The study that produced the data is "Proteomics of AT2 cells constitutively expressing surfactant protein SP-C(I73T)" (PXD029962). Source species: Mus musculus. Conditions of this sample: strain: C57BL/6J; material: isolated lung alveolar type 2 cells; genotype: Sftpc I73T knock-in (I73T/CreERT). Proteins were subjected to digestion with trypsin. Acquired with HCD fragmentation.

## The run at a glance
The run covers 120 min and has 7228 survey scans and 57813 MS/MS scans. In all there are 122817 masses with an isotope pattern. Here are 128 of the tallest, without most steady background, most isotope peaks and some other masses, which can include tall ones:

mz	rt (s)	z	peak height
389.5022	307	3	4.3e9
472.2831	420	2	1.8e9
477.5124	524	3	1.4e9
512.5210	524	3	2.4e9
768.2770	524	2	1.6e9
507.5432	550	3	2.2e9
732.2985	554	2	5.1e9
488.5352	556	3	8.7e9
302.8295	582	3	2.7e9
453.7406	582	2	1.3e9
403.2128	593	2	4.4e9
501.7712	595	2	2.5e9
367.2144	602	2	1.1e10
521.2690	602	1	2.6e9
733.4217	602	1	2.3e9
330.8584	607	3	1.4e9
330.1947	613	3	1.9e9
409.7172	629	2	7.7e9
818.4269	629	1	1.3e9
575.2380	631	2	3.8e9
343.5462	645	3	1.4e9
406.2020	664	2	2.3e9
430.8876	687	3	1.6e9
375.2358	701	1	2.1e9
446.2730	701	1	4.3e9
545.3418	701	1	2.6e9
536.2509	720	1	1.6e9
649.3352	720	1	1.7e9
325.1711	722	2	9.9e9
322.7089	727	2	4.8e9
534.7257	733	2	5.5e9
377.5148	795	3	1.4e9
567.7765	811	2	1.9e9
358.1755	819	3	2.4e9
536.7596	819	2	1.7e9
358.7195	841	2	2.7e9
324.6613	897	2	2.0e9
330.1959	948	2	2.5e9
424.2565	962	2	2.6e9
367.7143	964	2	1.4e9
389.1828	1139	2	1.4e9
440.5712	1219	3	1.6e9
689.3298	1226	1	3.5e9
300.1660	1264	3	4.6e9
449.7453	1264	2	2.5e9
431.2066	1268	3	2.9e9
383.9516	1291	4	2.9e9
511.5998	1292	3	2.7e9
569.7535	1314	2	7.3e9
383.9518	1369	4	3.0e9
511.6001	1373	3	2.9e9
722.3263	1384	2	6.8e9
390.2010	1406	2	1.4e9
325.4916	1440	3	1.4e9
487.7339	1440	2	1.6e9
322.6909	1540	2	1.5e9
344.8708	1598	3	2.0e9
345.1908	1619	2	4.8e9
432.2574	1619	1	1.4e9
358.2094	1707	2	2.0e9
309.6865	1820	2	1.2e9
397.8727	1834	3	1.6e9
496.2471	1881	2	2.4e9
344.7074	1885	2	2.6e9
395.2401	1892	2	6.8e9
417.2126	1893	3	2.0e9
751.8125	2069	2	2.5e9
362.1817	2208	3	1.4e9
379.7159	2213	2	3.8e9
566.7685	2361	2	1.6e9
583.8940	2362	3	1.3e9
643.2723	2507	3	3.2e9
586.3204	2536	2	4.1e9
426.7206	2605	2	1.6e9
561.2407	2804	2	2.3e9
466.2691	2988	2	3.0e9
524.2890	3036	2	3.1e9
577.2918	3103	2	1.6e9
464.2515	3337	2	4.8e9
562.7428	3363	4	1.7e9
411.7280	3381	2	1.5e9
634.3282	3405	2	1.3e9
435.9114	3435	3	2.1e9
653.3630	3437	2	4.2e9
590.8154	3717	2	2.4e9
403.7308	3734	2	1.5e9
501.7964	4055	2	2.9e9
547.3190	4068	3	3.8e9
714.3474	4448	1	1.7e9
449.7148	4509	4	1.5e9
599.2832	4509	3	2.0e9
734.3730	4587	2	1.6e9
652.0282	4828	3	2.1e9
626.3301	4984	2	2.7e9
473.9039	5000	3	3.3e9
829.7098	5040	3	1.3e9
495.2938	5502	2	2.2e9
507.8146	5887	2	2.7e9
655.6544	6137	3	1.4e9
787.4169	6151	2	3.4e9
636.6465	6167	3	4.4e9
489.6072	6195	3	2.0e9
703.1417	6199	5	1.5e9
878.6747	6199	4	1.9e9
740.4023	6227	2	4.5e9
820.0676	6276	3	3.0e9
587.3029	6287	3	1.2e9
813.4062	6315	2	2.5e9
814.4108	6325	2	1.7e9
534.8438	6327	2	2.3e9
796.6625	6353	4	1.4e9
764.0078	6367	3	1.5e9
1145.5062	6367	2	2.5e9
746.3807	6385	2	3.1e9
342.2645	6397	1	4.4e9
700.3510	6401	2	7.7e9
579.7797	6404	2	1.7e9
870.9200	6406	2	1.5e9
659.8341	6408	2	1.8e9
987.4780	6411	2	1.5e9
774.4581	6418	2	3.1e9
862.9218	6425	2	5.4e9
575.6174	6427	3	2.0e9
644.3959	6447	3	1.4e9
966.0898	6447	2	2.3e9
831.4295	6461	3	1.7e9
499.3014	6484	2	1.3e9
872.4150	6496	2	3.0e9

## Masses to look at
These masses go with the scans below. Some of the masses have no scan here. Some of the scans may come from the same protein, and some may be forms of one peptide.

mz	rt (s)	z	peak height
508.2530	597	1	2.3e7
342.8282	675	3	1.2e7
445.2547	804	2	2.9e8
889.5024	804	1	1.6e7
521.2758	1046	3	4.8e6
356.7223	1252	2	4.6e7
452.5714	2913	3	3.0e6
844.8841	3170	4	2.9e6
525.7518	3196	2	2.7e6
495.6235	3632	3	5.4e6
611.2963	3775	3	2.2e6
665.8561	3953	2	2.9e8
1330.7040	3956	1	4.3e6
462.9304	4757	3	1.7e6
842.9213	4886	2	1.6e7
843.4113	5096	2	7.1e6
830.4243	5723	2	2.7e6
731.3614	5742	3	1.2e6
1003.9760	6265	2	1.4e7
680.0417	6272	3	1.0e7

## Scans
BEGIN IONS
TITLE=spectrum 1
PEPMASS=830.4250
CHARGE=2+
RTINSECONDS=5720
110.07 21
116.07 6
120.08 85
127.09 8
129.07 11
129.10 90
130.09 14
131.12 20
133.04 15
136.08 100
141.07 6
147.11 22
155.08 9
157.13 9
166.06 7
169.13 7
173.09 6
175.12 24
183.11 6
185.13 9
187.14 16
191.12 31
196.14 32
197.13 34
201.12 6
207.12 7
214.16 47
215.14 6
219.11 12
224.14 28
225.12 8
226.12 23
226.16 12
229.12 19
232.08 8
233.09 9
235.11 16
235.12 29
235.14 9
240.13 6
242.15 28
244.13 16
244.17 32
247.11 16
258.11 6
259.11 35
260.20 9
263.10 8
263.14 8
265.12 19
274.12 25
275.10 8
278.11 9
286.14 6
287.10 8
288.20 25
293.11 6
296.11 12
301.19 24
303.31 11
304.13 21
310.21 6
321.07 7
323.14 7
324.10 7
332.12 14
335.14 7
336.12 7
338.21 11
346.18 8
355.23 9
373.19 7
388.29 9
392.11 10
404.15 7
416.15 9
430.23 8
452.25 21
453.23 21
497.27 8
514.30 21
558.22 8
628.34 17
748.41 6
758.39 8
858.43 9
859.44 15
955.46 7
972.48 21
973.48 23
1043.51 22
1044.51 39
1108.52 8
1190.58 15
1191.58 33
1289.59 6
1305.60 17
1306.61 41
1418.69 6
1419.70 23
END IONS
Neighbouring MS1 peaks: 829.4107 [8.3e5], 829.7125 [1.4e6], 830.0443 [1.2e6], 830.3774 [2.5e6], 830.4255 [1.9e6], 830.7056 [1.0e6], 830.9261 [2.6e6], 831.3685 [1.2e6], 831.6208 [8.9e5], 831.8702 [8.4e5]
Possible sequences:
* QLIDFANTENPELR (prob. 99%)
Protein: CBY1-interacting BAR domain-containing protein 2 (Cibar2, Q3V2J0)
Fragment matches:
- 120.08: imm F
- 175.12: y1
- 214.16: a2
- 224.14: b2-H2O
- 225.12: b2-NH3
- 242.15: b2
- 288.20: y2
- 338.21: b3-NH3
- 355.23: b3
- 452.25: b4-H2O
- 453.23: b4-NH3
- 497.27: y4-NH3
- 514.30: y4
- 628.34: y5
- 858.43: y7
- 955.46: y8-NH3
- 972.48: y8
- 973.48: y8 M+1
- 1043.51: y9
- 1190.58: y10
- 1305.60: y11
- 1418.69: y12

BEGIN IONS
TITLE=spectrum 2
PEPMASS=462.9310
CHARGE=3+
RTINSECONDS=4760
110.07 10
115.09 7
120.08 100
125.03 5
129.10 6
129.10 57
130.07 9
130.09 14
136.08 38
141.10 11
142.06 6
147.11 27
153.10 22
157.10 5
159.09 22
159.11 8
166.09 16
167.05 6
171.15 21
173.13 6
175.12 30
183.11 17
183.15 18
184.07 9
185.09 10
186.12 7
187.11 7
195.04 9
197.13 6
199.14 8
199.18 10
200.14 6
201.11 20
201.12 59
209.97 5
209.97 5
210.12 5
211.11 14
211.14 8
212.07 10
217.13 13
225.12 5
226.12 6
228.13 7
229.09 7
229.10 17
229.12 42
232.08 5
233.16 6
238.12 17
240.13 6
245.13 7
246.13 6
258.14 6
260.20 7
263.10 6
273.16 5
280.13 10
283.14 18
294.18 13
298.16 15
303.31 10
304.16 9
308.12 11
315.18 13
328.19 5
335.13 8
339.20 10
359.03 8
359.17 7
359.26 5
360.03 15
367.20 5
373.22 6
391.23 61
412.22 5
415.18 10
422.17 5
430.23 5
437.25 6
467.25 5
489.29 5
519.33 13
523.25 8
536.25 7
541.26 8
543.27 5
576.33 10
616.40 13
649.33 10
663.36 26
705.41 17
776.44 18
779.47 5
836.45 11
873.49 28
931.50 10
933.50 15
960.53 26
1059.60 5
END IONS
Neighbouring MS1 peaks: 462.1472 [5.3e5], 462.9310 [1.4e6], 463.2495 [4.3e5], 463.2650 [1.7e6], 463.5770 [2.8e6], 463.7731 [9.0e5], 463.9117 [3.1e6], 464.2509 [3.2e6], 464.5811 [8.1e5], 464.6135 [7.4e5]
Possible sequences:
* VEVVSPLSSWKR (prob. 99%)
Protein: GPI-anchor transamidase component PIGU (Pigu, Q8K358)
Fragment matches:
- 159.09: imm W
- 175.12: y1
- 201.12: a2
- 211.11: b2-H2O
- 229.12: b2
- 328.19: b3
- 437.25: y7 2+
- 489.29: y3
- 576.33: y4
- 663.36: y5
- 776.44: y6
- 873.49: y7
- 960.53: y8
- 1059.60: y9
Likely co-fragmented peptide: NNLNPMWKPFK [z=3] - y1 147.11, b2 229.09, y2 294.18, y3 391.23, y4 519.33, y5 705.41, y6 836.45, y7 933.50

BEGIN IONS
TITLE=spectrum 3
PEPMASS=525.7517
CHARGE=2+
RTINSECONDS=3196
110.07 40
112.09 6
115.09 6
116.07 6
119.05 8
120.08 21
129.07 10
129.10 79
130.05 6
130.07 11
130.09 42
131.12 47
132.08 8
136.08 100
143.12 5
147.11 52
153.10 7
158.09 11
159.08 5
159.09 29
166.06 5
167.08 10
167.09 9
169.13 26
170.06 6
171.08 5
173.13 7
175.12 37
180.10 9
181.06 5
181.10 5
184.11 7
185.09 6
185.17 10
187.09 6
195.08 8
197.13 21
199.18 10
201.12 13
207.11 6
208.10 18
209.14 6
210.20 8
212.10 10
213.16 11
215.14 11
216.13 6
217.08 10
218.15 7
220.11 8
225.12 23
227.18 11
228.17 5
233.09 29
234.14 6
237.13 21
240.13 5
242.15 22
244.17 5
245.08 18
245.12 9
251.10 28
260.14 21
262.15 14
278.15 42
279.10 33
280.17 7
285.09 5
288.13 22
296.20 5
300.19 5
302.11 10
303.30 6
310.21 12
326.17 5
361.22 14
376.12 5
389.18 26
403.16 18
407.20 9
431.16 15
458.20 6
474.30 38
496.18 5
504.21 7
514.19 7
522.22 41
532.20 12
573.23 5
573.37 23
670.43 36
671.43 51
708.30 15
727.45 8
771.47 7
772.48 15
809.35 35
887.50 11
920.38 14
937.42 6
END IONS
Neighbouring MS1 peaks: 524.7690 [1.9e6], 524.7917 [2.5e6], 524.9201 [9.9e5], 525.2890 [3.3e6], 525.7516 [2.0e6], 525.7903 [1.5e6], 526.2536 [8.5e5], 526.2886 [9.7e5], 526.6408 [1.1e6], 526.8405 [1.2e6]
Possible sequences:
* LQTWDEMK (prob. 99%)
Protein: Antiviral innate immune response receptor RIG-I (Rigi, Q6Q899)
Fragment matches:
- 129.10: y1-H2O
- 130.09: y1-NH3
- 147.11: y1
- 159.09: imm W
- 225.12: b2-NH3
- 242.15: b2
- 278.15: y2
- 326.17: b3-NH3
- 376.12: internal DEM
- 389.18: y3-H2O
- 403.16: internal TWD
- 407.20: y3
- 431.16: internal WDE
- 504.21: y4-H2O
- 522.22: y4
- 532.20: internal TWDE
- 708.30: y5
- 809.35: y6
- 920.38: y7-NH3

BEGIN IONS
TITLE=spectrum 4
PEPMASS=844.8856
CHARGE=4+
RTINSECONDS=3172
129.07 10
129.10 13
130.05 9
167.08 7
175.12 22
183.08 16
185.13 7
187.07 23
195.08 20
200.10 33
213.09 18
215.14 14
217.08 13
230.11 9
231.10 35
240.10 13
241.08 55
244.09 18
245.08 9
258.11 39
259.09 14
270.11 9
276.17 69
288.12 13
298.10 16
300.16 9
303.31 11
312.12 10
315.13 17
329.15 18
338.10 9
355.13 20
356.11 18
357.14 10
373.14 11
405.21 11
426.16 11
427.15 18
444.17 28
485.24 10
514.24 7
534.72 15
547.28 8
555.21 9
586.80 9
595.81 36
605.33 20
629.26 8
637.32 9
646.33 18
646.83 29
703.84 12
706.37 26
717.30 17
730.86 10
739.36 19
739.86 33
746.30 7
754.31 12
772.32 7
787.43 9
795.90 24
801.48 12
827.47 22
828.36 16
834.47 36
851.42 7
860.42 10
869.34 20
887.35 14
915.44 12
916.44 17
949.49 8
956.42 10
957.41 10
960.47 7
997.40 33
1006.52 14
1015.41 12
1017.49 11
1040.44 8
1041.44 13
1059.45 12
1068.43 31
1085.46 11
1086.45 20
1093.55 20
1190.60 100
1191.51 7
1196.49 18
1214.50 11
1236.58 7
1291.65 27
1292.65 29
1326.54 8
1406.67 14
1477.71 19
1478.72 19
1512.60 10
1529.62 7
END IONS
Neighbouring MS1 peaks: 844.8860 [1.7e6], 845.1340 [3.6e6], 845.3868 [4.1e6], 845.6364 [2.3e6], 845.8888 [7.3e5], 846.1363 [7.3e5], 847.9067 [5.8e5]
Possible sequences:
* EEGGENRDQAQEDAQEIADTPSGDKTSLETR (prob. 99%)
Protein: Annexin (Anxa6, F8WIT2)
Fragment matches:
- 175.12: y1
- 185.13: internal IA
- 187.07: internal EG
- 200.10: internal QA
- 217.08: internal DT
- 230.11: internal QE-CO
- 231.10: a2
- 240.10: internal QE-H2O
- 241.08: b2-H2O
- 244.09: internal EN
- 245.08: internal ED
- 258.11: internal QE
- 259.09: b2
- 276.17: y2
- 288.12: a3
- 298.10: b3-H2O
- 300.16: internal IAD
- 315.13: internal DQA
- 329.15: internal AQE
- 355.13: b4-H2O
- 357.14: internal PSGD
- 373.14: b4
- 405.21: y3
- 444.17: internal AQED
- 485.24: internal PSGDK
- 514.24: internal NRDQ
- 534.72: b10-H2O 2+
- 547.28: y10 2+
- 586.80: y11-H2O 2+
- 595.81: y11 2+
- 605.33: y5
- 637.32: y12-H2O 2+
- 646.33: y12 2+
- 646.83: y12 2+ M+1
- 703.84: y13 2+
- 706.37: y6
- 739.36: y14 2+
- 739.86: y14 2+ M+1
- 754.31: b7-H2O
- 772.32: b7
- 795.90: y15 2+
- 834.47: y7
- 851.42: y16-H2O 2+
- 860.42: y16 2+
- 869.34: b8-H2O
- 887.35: b8
- 915.44: y17-H2O 2+
- 949.49: y8
- 997.40: b9-H2O
- 1006.52: y9
- 1015.41: b9
- 1017.49: y19 2+
- 1068.43: b10-H2O
- 1086.45: b10
- 1093.55: y10
- 1190.60: y11
- 1196.49: b11-H2O
- 1214.50: b11
- 1236.58: y23-H2O 2+
- 1291.65: y12
- 1292.65: y12 M+1
- 1406.67: y13
- 1477.71: y14
- 1478.72: y14 M+1
- 1512.60: b14-NH3
- 1529.62: b14

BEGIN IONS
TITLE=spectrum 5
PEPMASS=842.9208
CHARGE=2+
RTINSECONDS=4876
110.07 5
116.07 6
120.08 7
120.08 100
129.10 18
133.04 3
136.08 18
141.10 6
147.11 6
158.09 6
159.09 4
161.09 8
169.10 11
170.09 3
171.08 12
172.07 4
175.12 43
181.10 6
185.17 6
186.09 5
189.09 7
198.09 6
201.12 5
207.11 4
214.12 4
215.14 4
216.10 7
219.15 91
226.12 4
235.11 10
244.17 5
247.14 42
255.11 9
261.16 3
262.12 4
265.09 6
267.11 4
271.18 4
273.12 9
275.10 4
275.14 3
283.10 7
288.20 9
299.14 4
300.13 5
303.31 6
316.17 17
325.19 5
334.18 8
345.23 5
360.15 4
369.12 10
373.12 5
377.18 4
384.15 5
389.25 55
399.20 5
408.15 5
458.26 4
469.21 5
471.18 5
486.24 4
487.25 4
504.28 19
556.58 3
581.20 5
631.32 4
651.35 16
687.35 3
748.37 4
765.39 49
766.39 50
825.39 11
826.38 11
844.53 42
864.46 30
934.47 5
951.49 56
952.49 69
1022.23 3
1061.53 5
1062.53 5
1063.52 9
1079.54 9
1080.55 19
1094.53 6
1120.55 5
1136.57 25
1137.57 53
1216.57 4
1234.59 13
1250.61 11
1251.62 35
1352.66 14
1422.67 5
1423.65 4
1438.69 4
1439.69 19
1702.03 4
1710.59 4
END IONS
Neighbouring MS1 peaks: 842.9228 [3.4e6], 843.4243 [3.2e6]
Possible sequences:
* VFSTNGQSVNFDTIR (prob. 99%)
Protein: Pulmonary surfactant-associated protein A (Sftpa1, P35242)
Fragment matches:
- 120.08: imm F
- 158.09: y1-NH3
- 161.09: internal ST-CO
- 171.08: internal ST-H2O
- 172.07: internal NG
- 175.12: y1
- 186.09: internal GQ
- 189.09: internal ST
- 198.09: internal TN-H2O
- 207.11: internal FS-CO
- 214.12: internal VN
- 215.14: internal TI
- 216.10: internal TN
- 219.15: a2
- 235.11: internal FS
- 247.14: b2
- 255.11: internal TNG-H2O
- 262.12: internal NF
- 271.18: y2-NH3
- 273.12: internal TNG
- 288.20: y2
- 300.13: internal NGQ
- 316.17: b3-H2O
- 334.18: b3
- 360.15: internal STNG
- 389.25: y3
- 487.25: y4-NH3
- 504.28: y4
- 651.35: y5
- 748.37: y6-NH3
- 765.39: y6
- 864.46: y7
- 934.47: y8-NH3
- 951.49: y8
- 1061.53: y9-H2O
- 1062.53: y9-NH3
- 1079.54: y9
- 1136.57: y10
- 1250.61: y11
- 1438.69: y13

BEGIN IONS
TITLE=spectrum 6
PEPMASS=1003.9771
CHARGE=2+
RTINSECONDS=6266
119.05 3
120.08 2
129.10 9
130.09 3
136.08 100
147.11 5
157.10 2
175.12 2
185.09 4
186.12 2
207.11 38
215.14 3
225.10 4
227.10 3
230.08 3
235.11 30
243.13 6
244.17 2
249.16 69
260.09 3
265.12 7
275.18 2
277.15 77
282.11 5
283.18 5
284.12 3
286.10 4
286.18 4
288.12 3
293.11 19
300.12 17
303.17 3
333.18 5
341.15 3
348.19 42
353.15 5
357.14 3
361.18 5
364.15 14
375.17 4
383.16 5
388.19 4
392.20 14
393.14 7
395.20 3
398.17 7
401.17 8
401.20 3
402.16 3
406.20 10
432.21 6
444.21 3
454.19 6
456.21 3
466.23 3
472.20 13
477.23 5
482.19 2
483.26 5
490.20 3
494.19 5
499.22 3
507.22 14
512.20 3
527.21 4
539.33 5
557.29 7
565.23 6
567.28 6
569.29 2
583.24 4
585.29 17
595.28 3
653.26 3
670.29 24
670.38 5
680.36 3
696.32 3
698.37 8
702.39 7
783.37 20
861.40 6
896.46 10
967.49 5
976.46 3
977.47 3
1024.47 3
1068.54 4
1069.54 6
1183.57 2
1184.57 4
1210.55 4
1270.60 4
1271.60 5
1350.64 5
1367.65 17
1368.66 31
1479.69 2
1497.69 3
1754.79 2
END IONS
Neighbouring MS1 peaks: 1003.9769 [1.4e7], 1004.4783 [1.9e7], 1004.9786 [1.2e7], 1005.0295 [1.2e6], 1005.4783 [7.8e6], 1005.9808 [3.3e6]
Possible sequences:
* LYAYEPSDTALLYDNMK (prob. 98%)
Protein: Anterior gradient protein 2 homolog (Agr2, O88312)
Fragment matches:
- 129.10: y1-H2O
- 130.09: y1-NH3
- 136.08: imm Y
- 147.11: y1
- 157.10: internal PS-CO
- 185.09: internal PS
- 207.11: internal YA-CO
- 227.10: internal EP
- 230.08: internal DN
- 235.11: internal YA
- 249.16: a2
- 265.12: internal YE-CO
- 277.15: b2
- 282.11: internal PSD-H2O
- 286.18: internal TAL
- 288.12: internal DTA
- 293.11: internal YE
- 300.12: internal PSD
- 348.19: b3
- 364.15: internal AYE
- 375.17: y3-NH3
- 392.20: y3
- 393.14: internal YDN
- 398.17: internal YAY
- 401.17: internal PSDT
- 401.20: internal DTAL
- 472.20: internal PSDTA
- 490.20: y4-NH3
- 507.22: y4
- 527.21: internal YAYE
- 585.29: internal PSDTAL
- 653.26: y5-NH3
- 670.29: y5
- 783.37: y6
- 896.46: y7
- 967.49: y8
- 1068.54: y9
- 1183.57: y10
- 1270.60: y11
- 1271.60: y11 M+1
- 1367.65: y12
Likely co-fragmented peptide: SGDAAIVDM[Oxidation]VPGKPMC[Carbamidomethyl]VESFSDYPPLGR [z=3] - y1 175.12, b3 260.09, b5 402.16, y5 539.33, y6 702.39, y15 1754.79

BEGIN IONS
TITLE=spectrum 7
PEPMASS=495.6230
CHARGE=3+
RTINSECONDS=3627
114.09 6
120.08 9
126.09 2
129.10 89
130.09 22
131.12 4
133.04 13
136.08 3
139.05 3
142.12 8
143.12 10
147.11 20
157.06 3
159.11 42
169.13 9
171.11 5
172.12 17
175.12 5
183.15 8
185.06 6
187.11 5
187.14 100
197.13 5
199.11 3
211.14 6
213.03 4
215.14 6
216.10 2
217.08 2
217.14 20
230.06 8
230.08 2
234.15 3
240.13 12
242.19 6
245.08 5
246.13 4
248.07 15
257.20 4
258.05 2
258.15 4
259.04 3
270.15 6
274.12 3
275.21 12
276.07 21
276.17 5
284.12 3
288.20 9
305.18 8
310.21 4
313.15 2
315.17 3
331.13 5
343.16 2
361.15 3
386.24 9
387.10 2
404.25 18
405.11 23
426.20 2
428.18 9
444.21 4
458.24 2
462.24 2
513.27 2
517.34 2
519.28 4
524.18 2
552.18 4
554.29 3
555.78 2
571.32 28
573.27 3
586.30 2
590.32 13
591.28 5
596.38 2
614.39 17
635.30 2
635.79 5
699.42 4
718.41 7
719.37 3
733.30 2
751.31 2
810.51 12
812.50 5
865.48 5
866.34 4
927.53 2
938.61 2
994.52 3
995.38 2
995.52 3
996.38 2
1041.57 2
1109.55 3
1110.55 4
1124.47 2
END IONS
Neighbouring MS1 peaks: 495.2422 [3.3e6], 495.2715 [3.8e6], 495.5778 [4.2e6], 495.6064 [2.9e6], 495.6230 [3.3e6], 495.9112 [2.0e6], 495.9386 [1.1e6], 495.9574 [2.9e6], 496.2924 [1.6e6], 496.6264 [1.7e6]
Possible sequences:
* SVSC[Carbamidomethyl]LKPVPIVGTK (prob. 99%)
Protein: Saccharopine dehydrogenase-like oxidoreductase (Sccpdh, Q8R127)
Fragment matches:
- 129.10: y1-H2O
- 130.09: y1-NH3
- 133.04: imm C(cam)
- 147.11: y1
- 159.11: a2
- 187.11: b2
- 305.18: y3
- 386.24: y4-H2O
- 404.25: y4
- 517.34: y5
- 596.38: y6-H2O
- 614.39: y6
- 699.42: y13 2+
- 810.51: y8
- 938.61: y9

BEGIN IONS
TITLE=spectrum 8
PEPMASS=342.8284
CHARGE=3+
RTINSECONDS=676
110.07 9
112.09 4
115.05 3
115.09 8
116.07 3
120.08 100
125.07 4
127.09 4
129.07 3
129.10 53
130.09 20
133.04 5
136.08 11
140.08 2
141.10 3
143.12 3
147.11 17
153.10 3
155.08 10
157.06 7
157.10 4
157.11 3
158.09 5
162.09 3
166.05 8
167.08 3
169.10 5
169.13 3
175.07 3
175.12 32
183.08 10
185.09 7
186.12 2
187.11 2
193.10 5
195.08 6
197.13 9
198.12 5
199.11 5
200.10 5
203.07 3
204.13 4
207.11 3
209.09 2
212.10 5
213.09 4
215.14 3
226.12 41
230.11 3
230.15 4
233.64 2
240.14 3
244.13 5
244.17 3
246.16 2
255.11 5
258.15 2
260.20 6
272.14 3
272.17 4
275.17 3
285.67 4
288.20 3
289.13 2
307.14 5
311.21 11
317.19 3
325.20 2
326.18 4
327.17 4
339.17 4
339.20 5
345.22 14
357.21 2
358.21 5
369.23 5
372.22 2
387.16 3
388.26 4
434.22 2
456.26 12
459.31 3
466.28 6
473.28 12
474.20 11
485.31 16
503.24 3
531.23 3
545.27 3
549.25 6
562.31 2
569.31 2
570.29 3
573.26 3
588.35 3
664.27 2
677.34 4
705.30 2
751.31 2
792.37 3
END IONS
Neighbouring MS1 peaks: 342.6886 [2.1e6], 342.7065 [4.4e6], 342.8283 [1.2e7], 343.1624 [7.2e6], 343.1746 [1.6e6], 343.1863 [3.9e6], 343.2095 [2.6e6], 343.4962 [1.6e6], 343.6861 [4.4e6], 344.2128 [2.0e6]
Possible sequences:
* FSDDRVC[Carbamidomethyl]K (prob. 99%)
Protein: Putative RNA-binding protein Luc7-like 2 (Luc7l2, Q7TNC4)
Fragment matches:
- 112.09: imm R-NH3
- 120.08: imm F
- 129.10: y1-H2O
- 130.09: y1-NH3
- 133.04: imm C(cam)
- 147.11: y1
- 207.11: a2
- 289.13: y2-H2O
- 307.14: y2
- 339.17: y5 2+
- 387.16: internal DDR
- 474.20: internal SDDR
- 531.23: internal DRVC[Carbamidomethyl]
- 562.31: y4
- 677.34: y5
- 792.37: y6

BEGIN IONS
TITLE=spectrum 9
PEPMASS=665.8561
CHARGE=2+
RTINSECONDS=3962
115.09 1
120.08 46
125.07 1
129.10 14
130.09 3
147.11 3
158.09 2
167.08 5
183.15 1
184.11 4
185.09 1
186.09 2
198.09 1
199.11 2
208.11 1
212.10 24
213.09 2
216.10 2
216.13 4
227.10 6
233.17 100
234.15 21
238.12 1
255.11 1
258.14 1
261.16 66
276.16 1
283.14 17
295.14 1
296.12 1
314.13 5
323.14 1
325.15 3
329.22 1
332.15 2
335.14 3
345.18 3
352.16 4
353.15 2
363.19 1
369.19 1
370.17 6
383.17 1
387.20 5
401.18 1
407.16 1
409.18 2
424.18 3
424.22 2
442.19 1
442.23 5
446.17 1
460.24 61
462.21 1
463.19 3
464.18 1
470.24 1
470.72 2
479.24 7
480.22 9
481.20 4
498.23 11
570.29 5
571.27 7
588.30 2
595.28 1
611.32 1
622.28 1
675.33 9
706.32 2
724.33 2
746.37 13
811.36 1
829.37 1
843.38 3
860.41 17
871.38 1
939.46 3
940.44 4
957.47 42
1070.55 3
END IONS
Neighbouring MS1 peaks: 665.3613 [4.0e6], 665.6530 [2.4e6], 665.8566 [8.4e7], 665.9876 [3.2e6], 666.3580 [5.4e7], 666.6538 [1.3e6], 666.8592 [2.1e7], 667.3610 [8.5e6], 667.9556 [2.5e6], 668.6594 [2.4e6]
Possible sequences:
* FLIPNASQPESK (prob. 99%)
Protein: 14-3-3 protein zeta/delta (Ywhaz, P63101)
Fragment matches:
- 120.08: imm F
- 129.10: y1-H2O
- 130.09: y1-NH3
- 147.11: y1
- 158.09: internal NA-CO
- 184.11: internal PN-CO
- 186.09: internal NA
- 198.09: internal SQ-H2O
- 199.11: internal PE-CO
- 212.10: internal PN
- 216.10: internal SQ
- 216.13: y2-H2O
- 227.10: internal PE
- 233.17: a2
- 234.15: y2
- 261.16: b2
- 283.14: internal PNA
- 296.12: internal PES-H2O
- 314.13: internal PES
- 345.18: y3-H2O
- 363.19: y3
- 370.17: internal PNAS
- 401.18: internal NASQ
- 442.19: internal SQPE
- 442.23: y4-H2O
- 460.24: y4
- 470.24: y9-H2O 2+
- 470.72: y9-NH3 2+
- 479.24: y9 2+
- 498.23: internal PNASQ
- 570.29: y5-H2O
- 571.27: y5-NH3
- 588.30: y5
- 595.28: internal PNASQP
- 675.33: y6
- 746.37: y7
- 843.38: y8-NH3
- 860.41: y8
- 939.46: y9-H2O
- 940.44: y9-NH3
- 957.47: y9
- 1070.55: y10

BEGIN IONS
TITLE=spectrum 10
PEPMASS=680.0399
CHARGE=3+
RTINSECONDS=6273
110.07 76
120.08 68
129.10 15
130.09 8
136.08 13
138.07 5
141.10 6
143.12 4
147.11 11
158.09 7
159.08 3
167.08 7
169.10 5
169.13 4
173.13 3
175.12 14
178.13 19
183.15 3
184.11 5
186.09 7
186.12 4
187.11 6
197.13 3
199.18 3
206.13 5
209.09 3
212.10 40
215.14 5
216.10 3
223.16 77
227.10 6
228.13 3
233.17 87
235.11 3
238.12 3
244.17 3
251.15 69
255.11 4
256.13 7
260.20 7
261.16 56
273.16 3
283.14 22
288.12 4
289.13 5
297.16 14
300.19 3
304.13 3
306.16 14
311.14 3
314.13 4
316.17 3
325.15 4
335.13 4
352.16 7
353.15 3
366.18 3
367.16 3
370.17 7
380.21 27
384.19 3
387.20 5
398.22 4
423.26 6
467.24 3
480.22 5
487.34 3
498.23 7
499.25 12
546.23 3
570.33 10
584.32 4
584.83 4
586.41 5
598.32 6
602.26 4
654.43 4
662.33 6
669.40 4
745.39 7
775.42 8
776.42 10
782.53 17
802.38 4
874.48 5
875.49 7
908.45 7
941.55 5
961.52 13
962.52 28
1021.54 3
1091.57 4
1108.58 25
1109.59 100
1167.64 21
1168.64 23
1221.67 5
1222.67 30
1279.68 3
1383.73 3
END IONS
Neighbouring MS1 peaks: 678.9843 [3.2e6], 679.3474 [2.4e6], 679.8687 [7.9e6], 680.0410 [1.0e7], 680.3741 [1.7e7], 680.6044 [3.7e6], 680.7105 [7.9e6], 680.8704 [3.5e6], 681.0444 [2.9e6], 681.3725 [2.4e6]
Against scan 9, the neutral mass is about 707.40 Da heavier. Shared peaks include scan 9's b2 and y1. Moved by the same mass: scan 9's y2 to 941.55 (y7 here), y4 to 1167.64 (y9 here).
Possible sequences:
* FLIPNASQPESK[Carbamidomethyl]VFYLK (prob. 75%)
Protein: 14-3-3 protein zeta/delta (Ywhaz, P63101), if the peptide is right
Fragment matches:
- 120.08: imm F
- 129.10: y1-H2O
- 130.09: y1-NH3
- 136.08: imm Y
- 147.11: y1
- 233.17: a2
- 260.20: y2
- 261.16: b2
- 283.14: internal PNA
- 314.13: internal PES
- 370.17: internal PNAS
- 384.19: internal ASQP
- 423.26: y3
- 498.23: internal PNASQ
- 499.25: internal PESK[Carbamidomethyl]
- 570.33: y4
- 584.32: y9 2+
- 584.83: y9 2+ M+1
- 598.32: internal PESK[Carbamidomethyl]V
- 669.40: y5
- 745.39: internal PESK[Carbamidomethyl]VF
- 941.55: y7
- 1167.64: y9
- 1168.64: y9 M+1

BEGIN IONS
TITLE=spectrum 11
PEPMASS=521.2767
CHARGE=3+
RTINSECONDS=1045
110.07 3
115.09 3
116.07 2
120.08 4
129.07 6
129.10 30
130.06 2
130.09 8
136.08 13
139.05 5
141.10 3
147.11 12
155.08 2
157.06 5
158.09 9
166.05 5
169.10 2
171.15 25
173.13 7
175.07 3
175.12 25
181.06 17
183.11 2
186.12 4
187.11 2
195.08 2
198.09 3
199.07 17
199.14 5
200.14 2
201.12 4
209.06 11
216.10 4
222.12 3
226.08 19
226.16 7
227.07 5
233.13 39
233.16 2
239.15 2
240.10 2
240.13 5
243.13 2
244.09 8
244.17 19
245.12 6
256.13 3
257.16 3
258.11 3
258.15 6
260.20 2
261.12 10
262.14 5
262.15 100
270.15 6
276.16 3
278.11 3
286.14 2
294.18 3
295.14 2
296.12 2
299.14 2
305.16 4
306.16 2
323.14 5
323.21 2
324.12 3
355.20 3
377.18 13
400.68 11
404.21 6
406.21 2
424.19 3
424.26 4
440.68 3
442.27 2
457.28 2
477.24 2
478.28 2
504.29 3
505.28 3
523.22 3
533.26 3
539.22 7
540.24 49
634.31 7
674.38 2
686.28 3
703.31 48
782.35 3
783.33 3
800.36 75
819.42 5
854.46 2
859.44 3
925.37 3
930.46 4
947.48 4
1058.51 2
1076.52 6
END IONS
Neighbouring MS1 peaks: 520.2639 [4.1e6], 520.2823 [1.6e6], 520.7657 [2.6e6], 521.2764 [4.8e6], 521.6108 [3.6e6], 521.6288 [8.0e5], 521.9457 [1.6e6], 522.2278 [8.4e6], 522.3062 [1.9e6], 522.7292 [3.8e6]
Possible sequences:
* VVSSIEQK[Carbamidomethyl]TEGAEK (prob. 40%)
Protein: 14-3-3 protein zeta/delta (Ywhaz, P63101), if the peptide is right
Fragment matches:
- 129.10: y1-H2O
- 130.09: y1-NH3
- 147.11: y1
- 171.15: a2
- 199.14: b2
- 258.15: y2-H2O
- 276.16: y2
- 355.20: b4-H2O
- 404.21: y4
- 533.26: y5
- 634.31: y6
- 819.42: y7
- 947.48: y8
- 1058.51: y9-H2O
- 1076.52: y9

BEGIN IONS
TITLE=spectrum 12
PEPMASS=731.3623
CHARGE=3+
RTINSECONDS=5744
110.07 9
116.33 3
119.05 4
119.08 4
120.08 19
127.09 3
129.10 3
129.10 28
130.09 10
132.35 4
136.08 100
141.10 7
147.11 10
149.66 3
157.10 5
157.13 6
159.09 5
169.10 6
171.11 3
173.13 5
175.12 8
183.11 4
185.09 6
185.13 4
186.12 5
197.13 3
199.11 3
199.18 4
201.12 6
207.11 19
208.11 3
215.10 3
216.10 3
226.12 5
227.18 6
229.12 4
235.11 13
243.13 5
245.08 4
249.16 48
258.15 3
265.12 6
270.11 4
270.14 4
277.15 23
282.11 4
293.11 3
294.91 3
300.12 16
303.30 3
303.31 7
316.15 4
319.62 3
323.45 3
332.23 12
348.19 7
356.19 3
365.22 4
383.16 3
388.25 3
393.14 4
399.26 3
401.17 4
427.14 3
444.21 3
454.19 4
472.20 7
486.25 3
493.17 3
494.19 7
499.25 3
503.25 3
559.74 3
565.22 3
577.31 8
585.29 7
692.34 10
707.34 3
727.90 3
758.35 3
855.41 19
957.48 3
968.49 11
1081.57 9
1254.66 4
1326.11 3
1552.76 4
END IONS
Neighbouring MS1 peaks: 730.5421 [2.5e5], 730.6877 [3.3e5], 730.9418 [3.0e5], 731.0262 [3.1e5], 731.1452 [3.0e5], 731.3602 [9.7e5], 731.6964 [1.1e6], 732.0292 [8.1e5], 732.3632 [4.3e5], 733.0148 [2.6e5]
Against scan 6, this peptide measures about 185.13 Da heavier. The peaks in common include scan 6's b2, b3 and y1. Moved by the same mass: scan 6's y3 to 577.31 (y4 here), y4 to 692.34 (y5 here), y5 to 855.41 (y6 here), y6 to 968.49 (y7 here), y7 to 1081.57 (y8 here).
Possible sequences:
* LYAYEPSDTALLYDNMK[Carbamidomethyl]K (prob. 75%)
Protein: Anterior gradient protein 2 homolog (Agr2, O88312), if the peptide is right
Fragment matches:
- 129.10: y1-H2O
- 130.09: y1-NH3
- 136.08: imm Y
- 147.11: y1
- 157.10: internal PS-CO
- 157.13: internal AL-CO
- 185.09: internal PS
- 185.13: internal AL
- 199.18: internal LL-CO
- 207.11: internal YA-CO
- 227.18: internal LL
- 235.11: internal YA
- 249.16: a2
- 265.12: internal YE-CO
- 277.15: b2
- 282.11: internal PSD-H2O
- 293.11: internal YE
- 300.12: internal PSD
- 332.23: y2
- 348.19: b3
- 393.14: internal YDN
- 399.26: internal TALL
- 401.17: internal PSDT
- 472.20: internal PSDTA
- 577.31: y4
- 585.29: internal PSDTAL
- 692.34: y5
- 855.41: y6
- 968.49: y7
- 1081.57: y8
- 1552.76: y13

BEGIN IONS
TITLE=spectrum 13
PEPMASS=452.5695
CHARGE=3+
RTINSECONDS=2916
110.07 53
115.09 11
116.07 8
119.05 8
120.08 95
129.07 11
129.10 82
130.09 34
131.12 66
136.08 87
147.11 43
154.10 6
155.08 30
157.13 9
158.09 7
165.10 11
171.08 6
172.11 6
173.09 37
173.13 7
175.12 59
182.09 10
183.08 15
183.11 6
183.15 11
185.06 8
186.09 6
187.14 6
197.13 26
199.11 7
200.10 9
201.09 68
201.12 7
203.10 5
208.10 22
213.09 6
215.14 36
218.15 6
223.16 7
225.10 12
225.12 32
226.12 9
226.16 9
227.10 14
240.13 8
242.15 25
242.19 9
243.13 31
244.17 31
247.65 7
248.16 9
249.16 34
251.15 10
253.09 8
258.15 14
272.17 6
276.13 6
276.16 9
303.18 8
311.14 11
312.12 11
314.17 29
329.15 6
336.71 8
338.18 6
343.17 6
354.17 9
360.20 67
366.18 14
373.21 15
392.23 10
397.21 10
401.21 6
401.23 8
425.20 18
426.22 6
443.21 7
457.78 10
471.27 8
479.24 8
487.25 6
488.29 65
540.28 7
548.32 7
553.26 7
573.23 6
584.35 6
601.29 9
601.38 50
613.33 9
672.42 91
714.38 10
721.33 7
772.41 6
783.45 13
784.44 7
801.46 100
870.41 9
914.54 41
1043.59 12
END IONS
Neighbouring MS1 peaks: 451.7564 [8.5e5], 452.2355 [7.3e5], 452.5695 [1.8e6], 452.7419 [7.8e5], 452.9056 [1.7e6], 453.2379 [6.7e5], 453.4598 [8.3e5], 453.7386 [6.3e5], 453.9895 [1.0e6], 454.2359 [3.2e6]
Possible sequences:
* IYLDHLNNPEK (prob. 99%)
Protein: WD repeat-containing protein 19 (Wdr19, Q3UGF1)
Fragment matches:
- 110.07: imm H
- 129.10: y1-H2O
- 130.09: y1-NH3
- 136.08: imm Y
- 147.11: y1
- 249.16: a2
- 258.15: y2-H2O
- 276.16: y2
- 373.21: y3
- 426.22: y7 2+
- 487.25: y4
- 540.28: y9 2+
- 601.29: y5
- 714.38: y6

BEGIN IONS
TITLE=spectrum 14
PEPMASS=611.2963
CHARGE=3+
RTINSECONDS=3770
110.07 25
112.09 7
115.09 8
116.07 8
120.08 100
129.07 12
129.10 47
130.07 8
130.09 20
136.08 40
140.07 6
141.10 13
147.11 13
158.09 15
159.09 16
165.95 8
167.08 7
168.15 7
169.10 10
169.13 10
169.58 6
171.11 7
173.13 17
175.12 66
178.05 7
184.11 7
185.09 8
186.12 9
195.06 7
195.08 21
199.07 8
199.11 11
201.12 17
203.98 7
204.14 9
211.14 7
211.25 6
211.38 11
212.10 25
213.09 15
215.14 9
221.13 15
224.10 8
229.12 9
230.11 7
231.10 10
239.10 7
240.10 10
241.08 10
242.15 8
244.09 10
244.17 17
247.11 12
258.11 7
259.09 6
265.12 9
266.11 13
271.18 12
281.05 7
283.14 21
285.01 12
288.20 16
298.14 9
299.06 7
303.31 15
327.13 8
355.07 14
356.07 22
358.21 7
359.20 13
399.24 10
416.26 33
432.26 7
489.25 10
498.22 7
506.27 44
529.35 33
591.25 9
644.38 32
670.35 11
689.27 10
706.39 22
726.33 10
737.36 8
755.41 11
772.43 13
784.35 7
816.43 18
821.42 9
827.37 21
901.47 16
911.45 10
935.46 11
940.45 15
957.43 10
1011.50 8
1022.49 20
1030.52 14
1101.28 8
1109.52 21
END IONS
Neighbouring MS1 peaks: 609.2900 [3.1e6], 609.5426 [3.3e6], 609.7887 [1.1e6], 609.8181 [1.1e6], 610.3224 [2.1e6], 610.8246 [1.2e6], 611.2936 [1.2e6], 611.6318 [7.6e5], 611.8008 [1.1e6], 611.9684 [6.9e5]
Possible sequences:
* QTDNETLEEQDIQLR (prob. 99%)
Protein: Coiled-coil domain-containing protein 39 (Ccdc39, Q9D5Y1)
Fragment matches:
- 112.09: imm R-NH3
- 158.09: y1-NH3
- 175.12: y1
- 212.10: b2-H2O
- 213.09: b2-NH3
- 230.11: b2
- 271.18: y2-NH3
- 288.20: y2
- 327.13: b3-H2O
- 399.24: y3-NH3
- 416.26: y3
- 529.35: y4
- 644.38: y5
- 755.41: y6-NH3
- 772.43: y6
- 784.35: b7-H2O
- 901.47: y7
- 1030.52: y8

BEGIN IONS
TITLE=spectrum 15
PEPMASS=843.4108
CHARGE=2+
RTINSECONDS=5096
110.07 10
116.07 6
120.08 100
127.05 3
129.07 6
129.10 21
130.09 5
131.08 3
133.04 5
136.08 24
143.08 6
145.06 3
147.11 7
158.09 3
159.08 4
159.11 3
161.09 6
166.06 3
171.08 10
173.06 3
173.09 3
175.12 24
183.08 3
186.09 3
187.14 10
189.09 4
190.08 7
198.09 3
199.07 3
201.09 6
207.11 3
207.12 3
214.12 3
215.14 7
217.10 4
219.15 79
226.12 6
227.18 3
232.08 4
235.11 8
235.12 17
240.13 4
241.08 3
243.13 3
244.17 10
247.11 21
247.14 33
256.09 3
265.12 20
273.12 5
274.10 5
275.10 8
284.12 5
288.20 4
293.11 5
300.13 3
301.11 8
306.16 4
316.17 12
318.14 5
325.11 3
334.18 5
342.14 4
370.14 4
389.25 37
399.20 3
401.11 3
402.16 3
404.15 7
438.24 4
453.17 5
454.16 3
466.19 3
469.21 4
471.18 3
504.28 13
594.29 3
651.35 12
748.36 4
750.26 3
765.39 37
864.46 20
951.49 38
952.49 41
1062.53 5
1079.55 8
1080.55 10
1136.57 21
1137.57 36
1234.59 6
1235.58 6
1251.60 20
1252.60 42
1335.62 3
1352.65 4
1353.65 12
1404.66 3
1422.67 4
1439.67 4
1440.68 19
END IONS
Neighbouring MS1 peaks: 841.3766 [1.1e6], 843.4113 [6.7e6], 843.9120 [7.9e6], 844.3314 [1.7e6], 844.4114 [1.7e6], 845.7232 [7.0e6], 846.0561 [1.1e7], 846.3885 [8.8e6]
Relative to scan 5, this peptide measures about 0.98 Da heavier. Recurring here: that scan's y3, y4, y5, y6, y7, y8, y9 and y10. Moved by the same mass: that scan's y11 to 1251.60, y13 to 1439.67.
Possible sequences:
* VFSTN[Deamidated]GQSVNFDTIR (prob. 99%)
Protein: Pulmonary surfactant-associated protein A (Sftpa1, P35242)
Fragment matches:
- 120.08: imm F
- 145.06: internal N[Deamidated]G-CO
- 158.09: y1-NH3
- 161.09: internal ST-CO
- 171.08: internal ST-H2O
- 173.06: internal N[Deamidated]G
- 175.12: y1
- 186.09: internal GQ
- 187.14: internal TI-CO
- 189.09: internal ST
- 207.11: internal FS-CO
- 214.12: internal VN
- 215.14: internal TI
- 217.10: internal FS-H2O
- 219.15: a2
- 235.11: internal FS
- 247.14: b2
- 256.09: internal TN[Deamidated]G-H2O
- 273.12: internal GQS
- 274.10: internal TN[Deamidated]G
- 288.20: y2
- 301.11: internal N[Deamidated]GQ
- 316.17: b3-H2O
- 334.18: b3
- 389.25: y3
- 402.16: internal TN[Deamidated]GQ
- 504.28: y4
- 651.35: y5
- 748.36: y6-NH3
- 765.39: y6
- 864.46: y7
- 951.49: y8
- 952.49: y8 M+1
- 1062.53: y9-NH3
- 1079.55: y9
- 1080.55: y9 M+1
- 1136.57: y10
- 1251.60: y11
- 1335.62: y12-NH3
- 1352.65: y12
- 1439.67: y13

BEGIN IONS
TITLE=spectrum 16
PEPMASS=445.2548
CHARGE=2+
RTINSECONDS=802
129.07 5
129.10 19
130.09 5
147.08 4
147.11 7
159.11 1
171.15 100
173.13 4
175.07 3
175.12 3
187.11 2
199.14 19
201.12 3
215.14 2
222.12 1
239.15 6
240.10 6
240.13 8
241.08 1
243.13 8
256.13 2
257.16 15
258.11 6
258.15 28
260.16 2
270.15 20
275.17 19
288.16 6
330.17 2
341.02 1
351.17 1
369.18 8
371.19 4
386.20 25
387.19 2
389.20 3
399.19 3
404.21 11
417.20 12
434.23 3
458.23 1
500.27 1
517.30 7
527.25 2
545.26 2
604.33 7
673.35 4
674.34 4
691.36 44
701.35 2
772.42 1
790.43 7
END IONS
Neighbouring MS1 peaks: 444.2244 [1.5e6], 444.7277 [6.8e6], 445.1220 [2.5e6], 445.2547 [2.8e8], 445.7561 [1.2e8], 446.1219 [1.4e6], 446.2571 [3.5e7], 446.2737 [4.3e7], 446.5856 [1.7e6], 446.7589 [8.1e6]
Possible sequences:
* VVSSIEQK (prob. 99%)
Protein: 14-3-3 protein zeta/delta (Ywhaz, P63101)
Fragment matches:
- 129.10: y1-H2O
- 130.09: y1-NH3
- 147.08: internal SS-CO
- 147.11: y1
- 159.11: internal VS-CO
- 171.15: a2
- 173.13: internal SI-CO
- 175.07: internal SS
- 187.11: internal VS
- 199.14: b2
- 201.12: internal SI
- 215.14: internal IE-CO
- 240.10: internal EQ-H2O
- 243.13: internal IE
- 257.16: y2-H2O
- 258.11: internal EQ
- 258.15: y2-NH3
- 270.15: internal SSI-H2O
- 275.17: y2
- 288.16: internal SSI
- 330.17: internal SIE
- 371.19: internal IEQ
- 386.20: y3-H2O
- 387.19: y3-NH3
- 404.21: y3
- 417.20: internal SSIE
- 458.23: internal SIEQ
- 500.27: y4-NH3
- 517.30: y4
- 604.33: y5
- 673.35: y6-H2O
- 674.34: y6-NH3
- 691.36: y6
- 772.42: y7-H2O
- 790.43: y7

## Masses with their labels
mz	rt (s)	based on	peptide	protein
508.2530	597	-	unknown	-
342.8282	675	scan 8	FSDDRVC[Carbamidomethyl]K	Luc7l2
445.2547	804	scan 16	VVSSIEQK	Ywhaz
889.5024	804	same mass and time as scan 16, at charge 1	VVSSIEQK	Ywhaz
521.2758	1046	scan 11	VVSSIEQK[Carbamidomethyl]TEGAEK (only a guess)	Ywhaz, if the peptide is right
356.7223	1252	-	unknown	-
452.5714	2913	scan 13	IYLDHLNNPEK	Wdr19
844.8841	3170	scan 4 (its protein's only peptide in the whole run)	EEGGENRDQAQEDAQEIADTPSGDKTSLETR	Anxa6 (rests on one peptide)
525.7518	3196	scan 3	LQTWDEMK	Rigi
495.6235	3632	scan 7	SVSC[Carbamidomethyl]LKPVPIVGTK	Sccpdh
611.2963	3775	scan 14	QTDNETLEEQDIQLR	Ccdc39
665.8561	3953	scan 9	FLIPNASQPESK	Ywhaz
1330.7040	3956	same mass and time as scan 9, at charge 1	FLIPNASQPESK	Ywhaz
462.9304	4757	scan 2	VEVVSPLSSWKR	Pigu
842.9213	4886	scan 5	VFSTNGQSVNFDTIR	Sftpa1
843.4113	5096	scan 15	VFSTN[Deamidated]GQSVNFDTIR	Sftpa1
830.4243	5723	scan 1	QLIDFANTENPELR	Cibar2
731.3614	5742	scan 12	LYAYEPSDTALLYDNMK[Carbamidomethyl]K (uncertain)	Agr2, if the peptide is right
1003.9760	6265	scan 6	LYAYEPSDTALLYDNMK	Agr2
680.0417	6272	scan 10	FLIPNASQPESK[Carbamidomethyl]VFYLK (uncertain)	Ywhaz, if the peptide is right

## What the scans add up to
- Scans 9 and 16: 2 peptides of 14-3-3 protein zeta/delta (Ywhaz, P63101). These scans cover residues 61-68 and 104-115 of its 245 residues. Scans 10 and 11 may belong here too.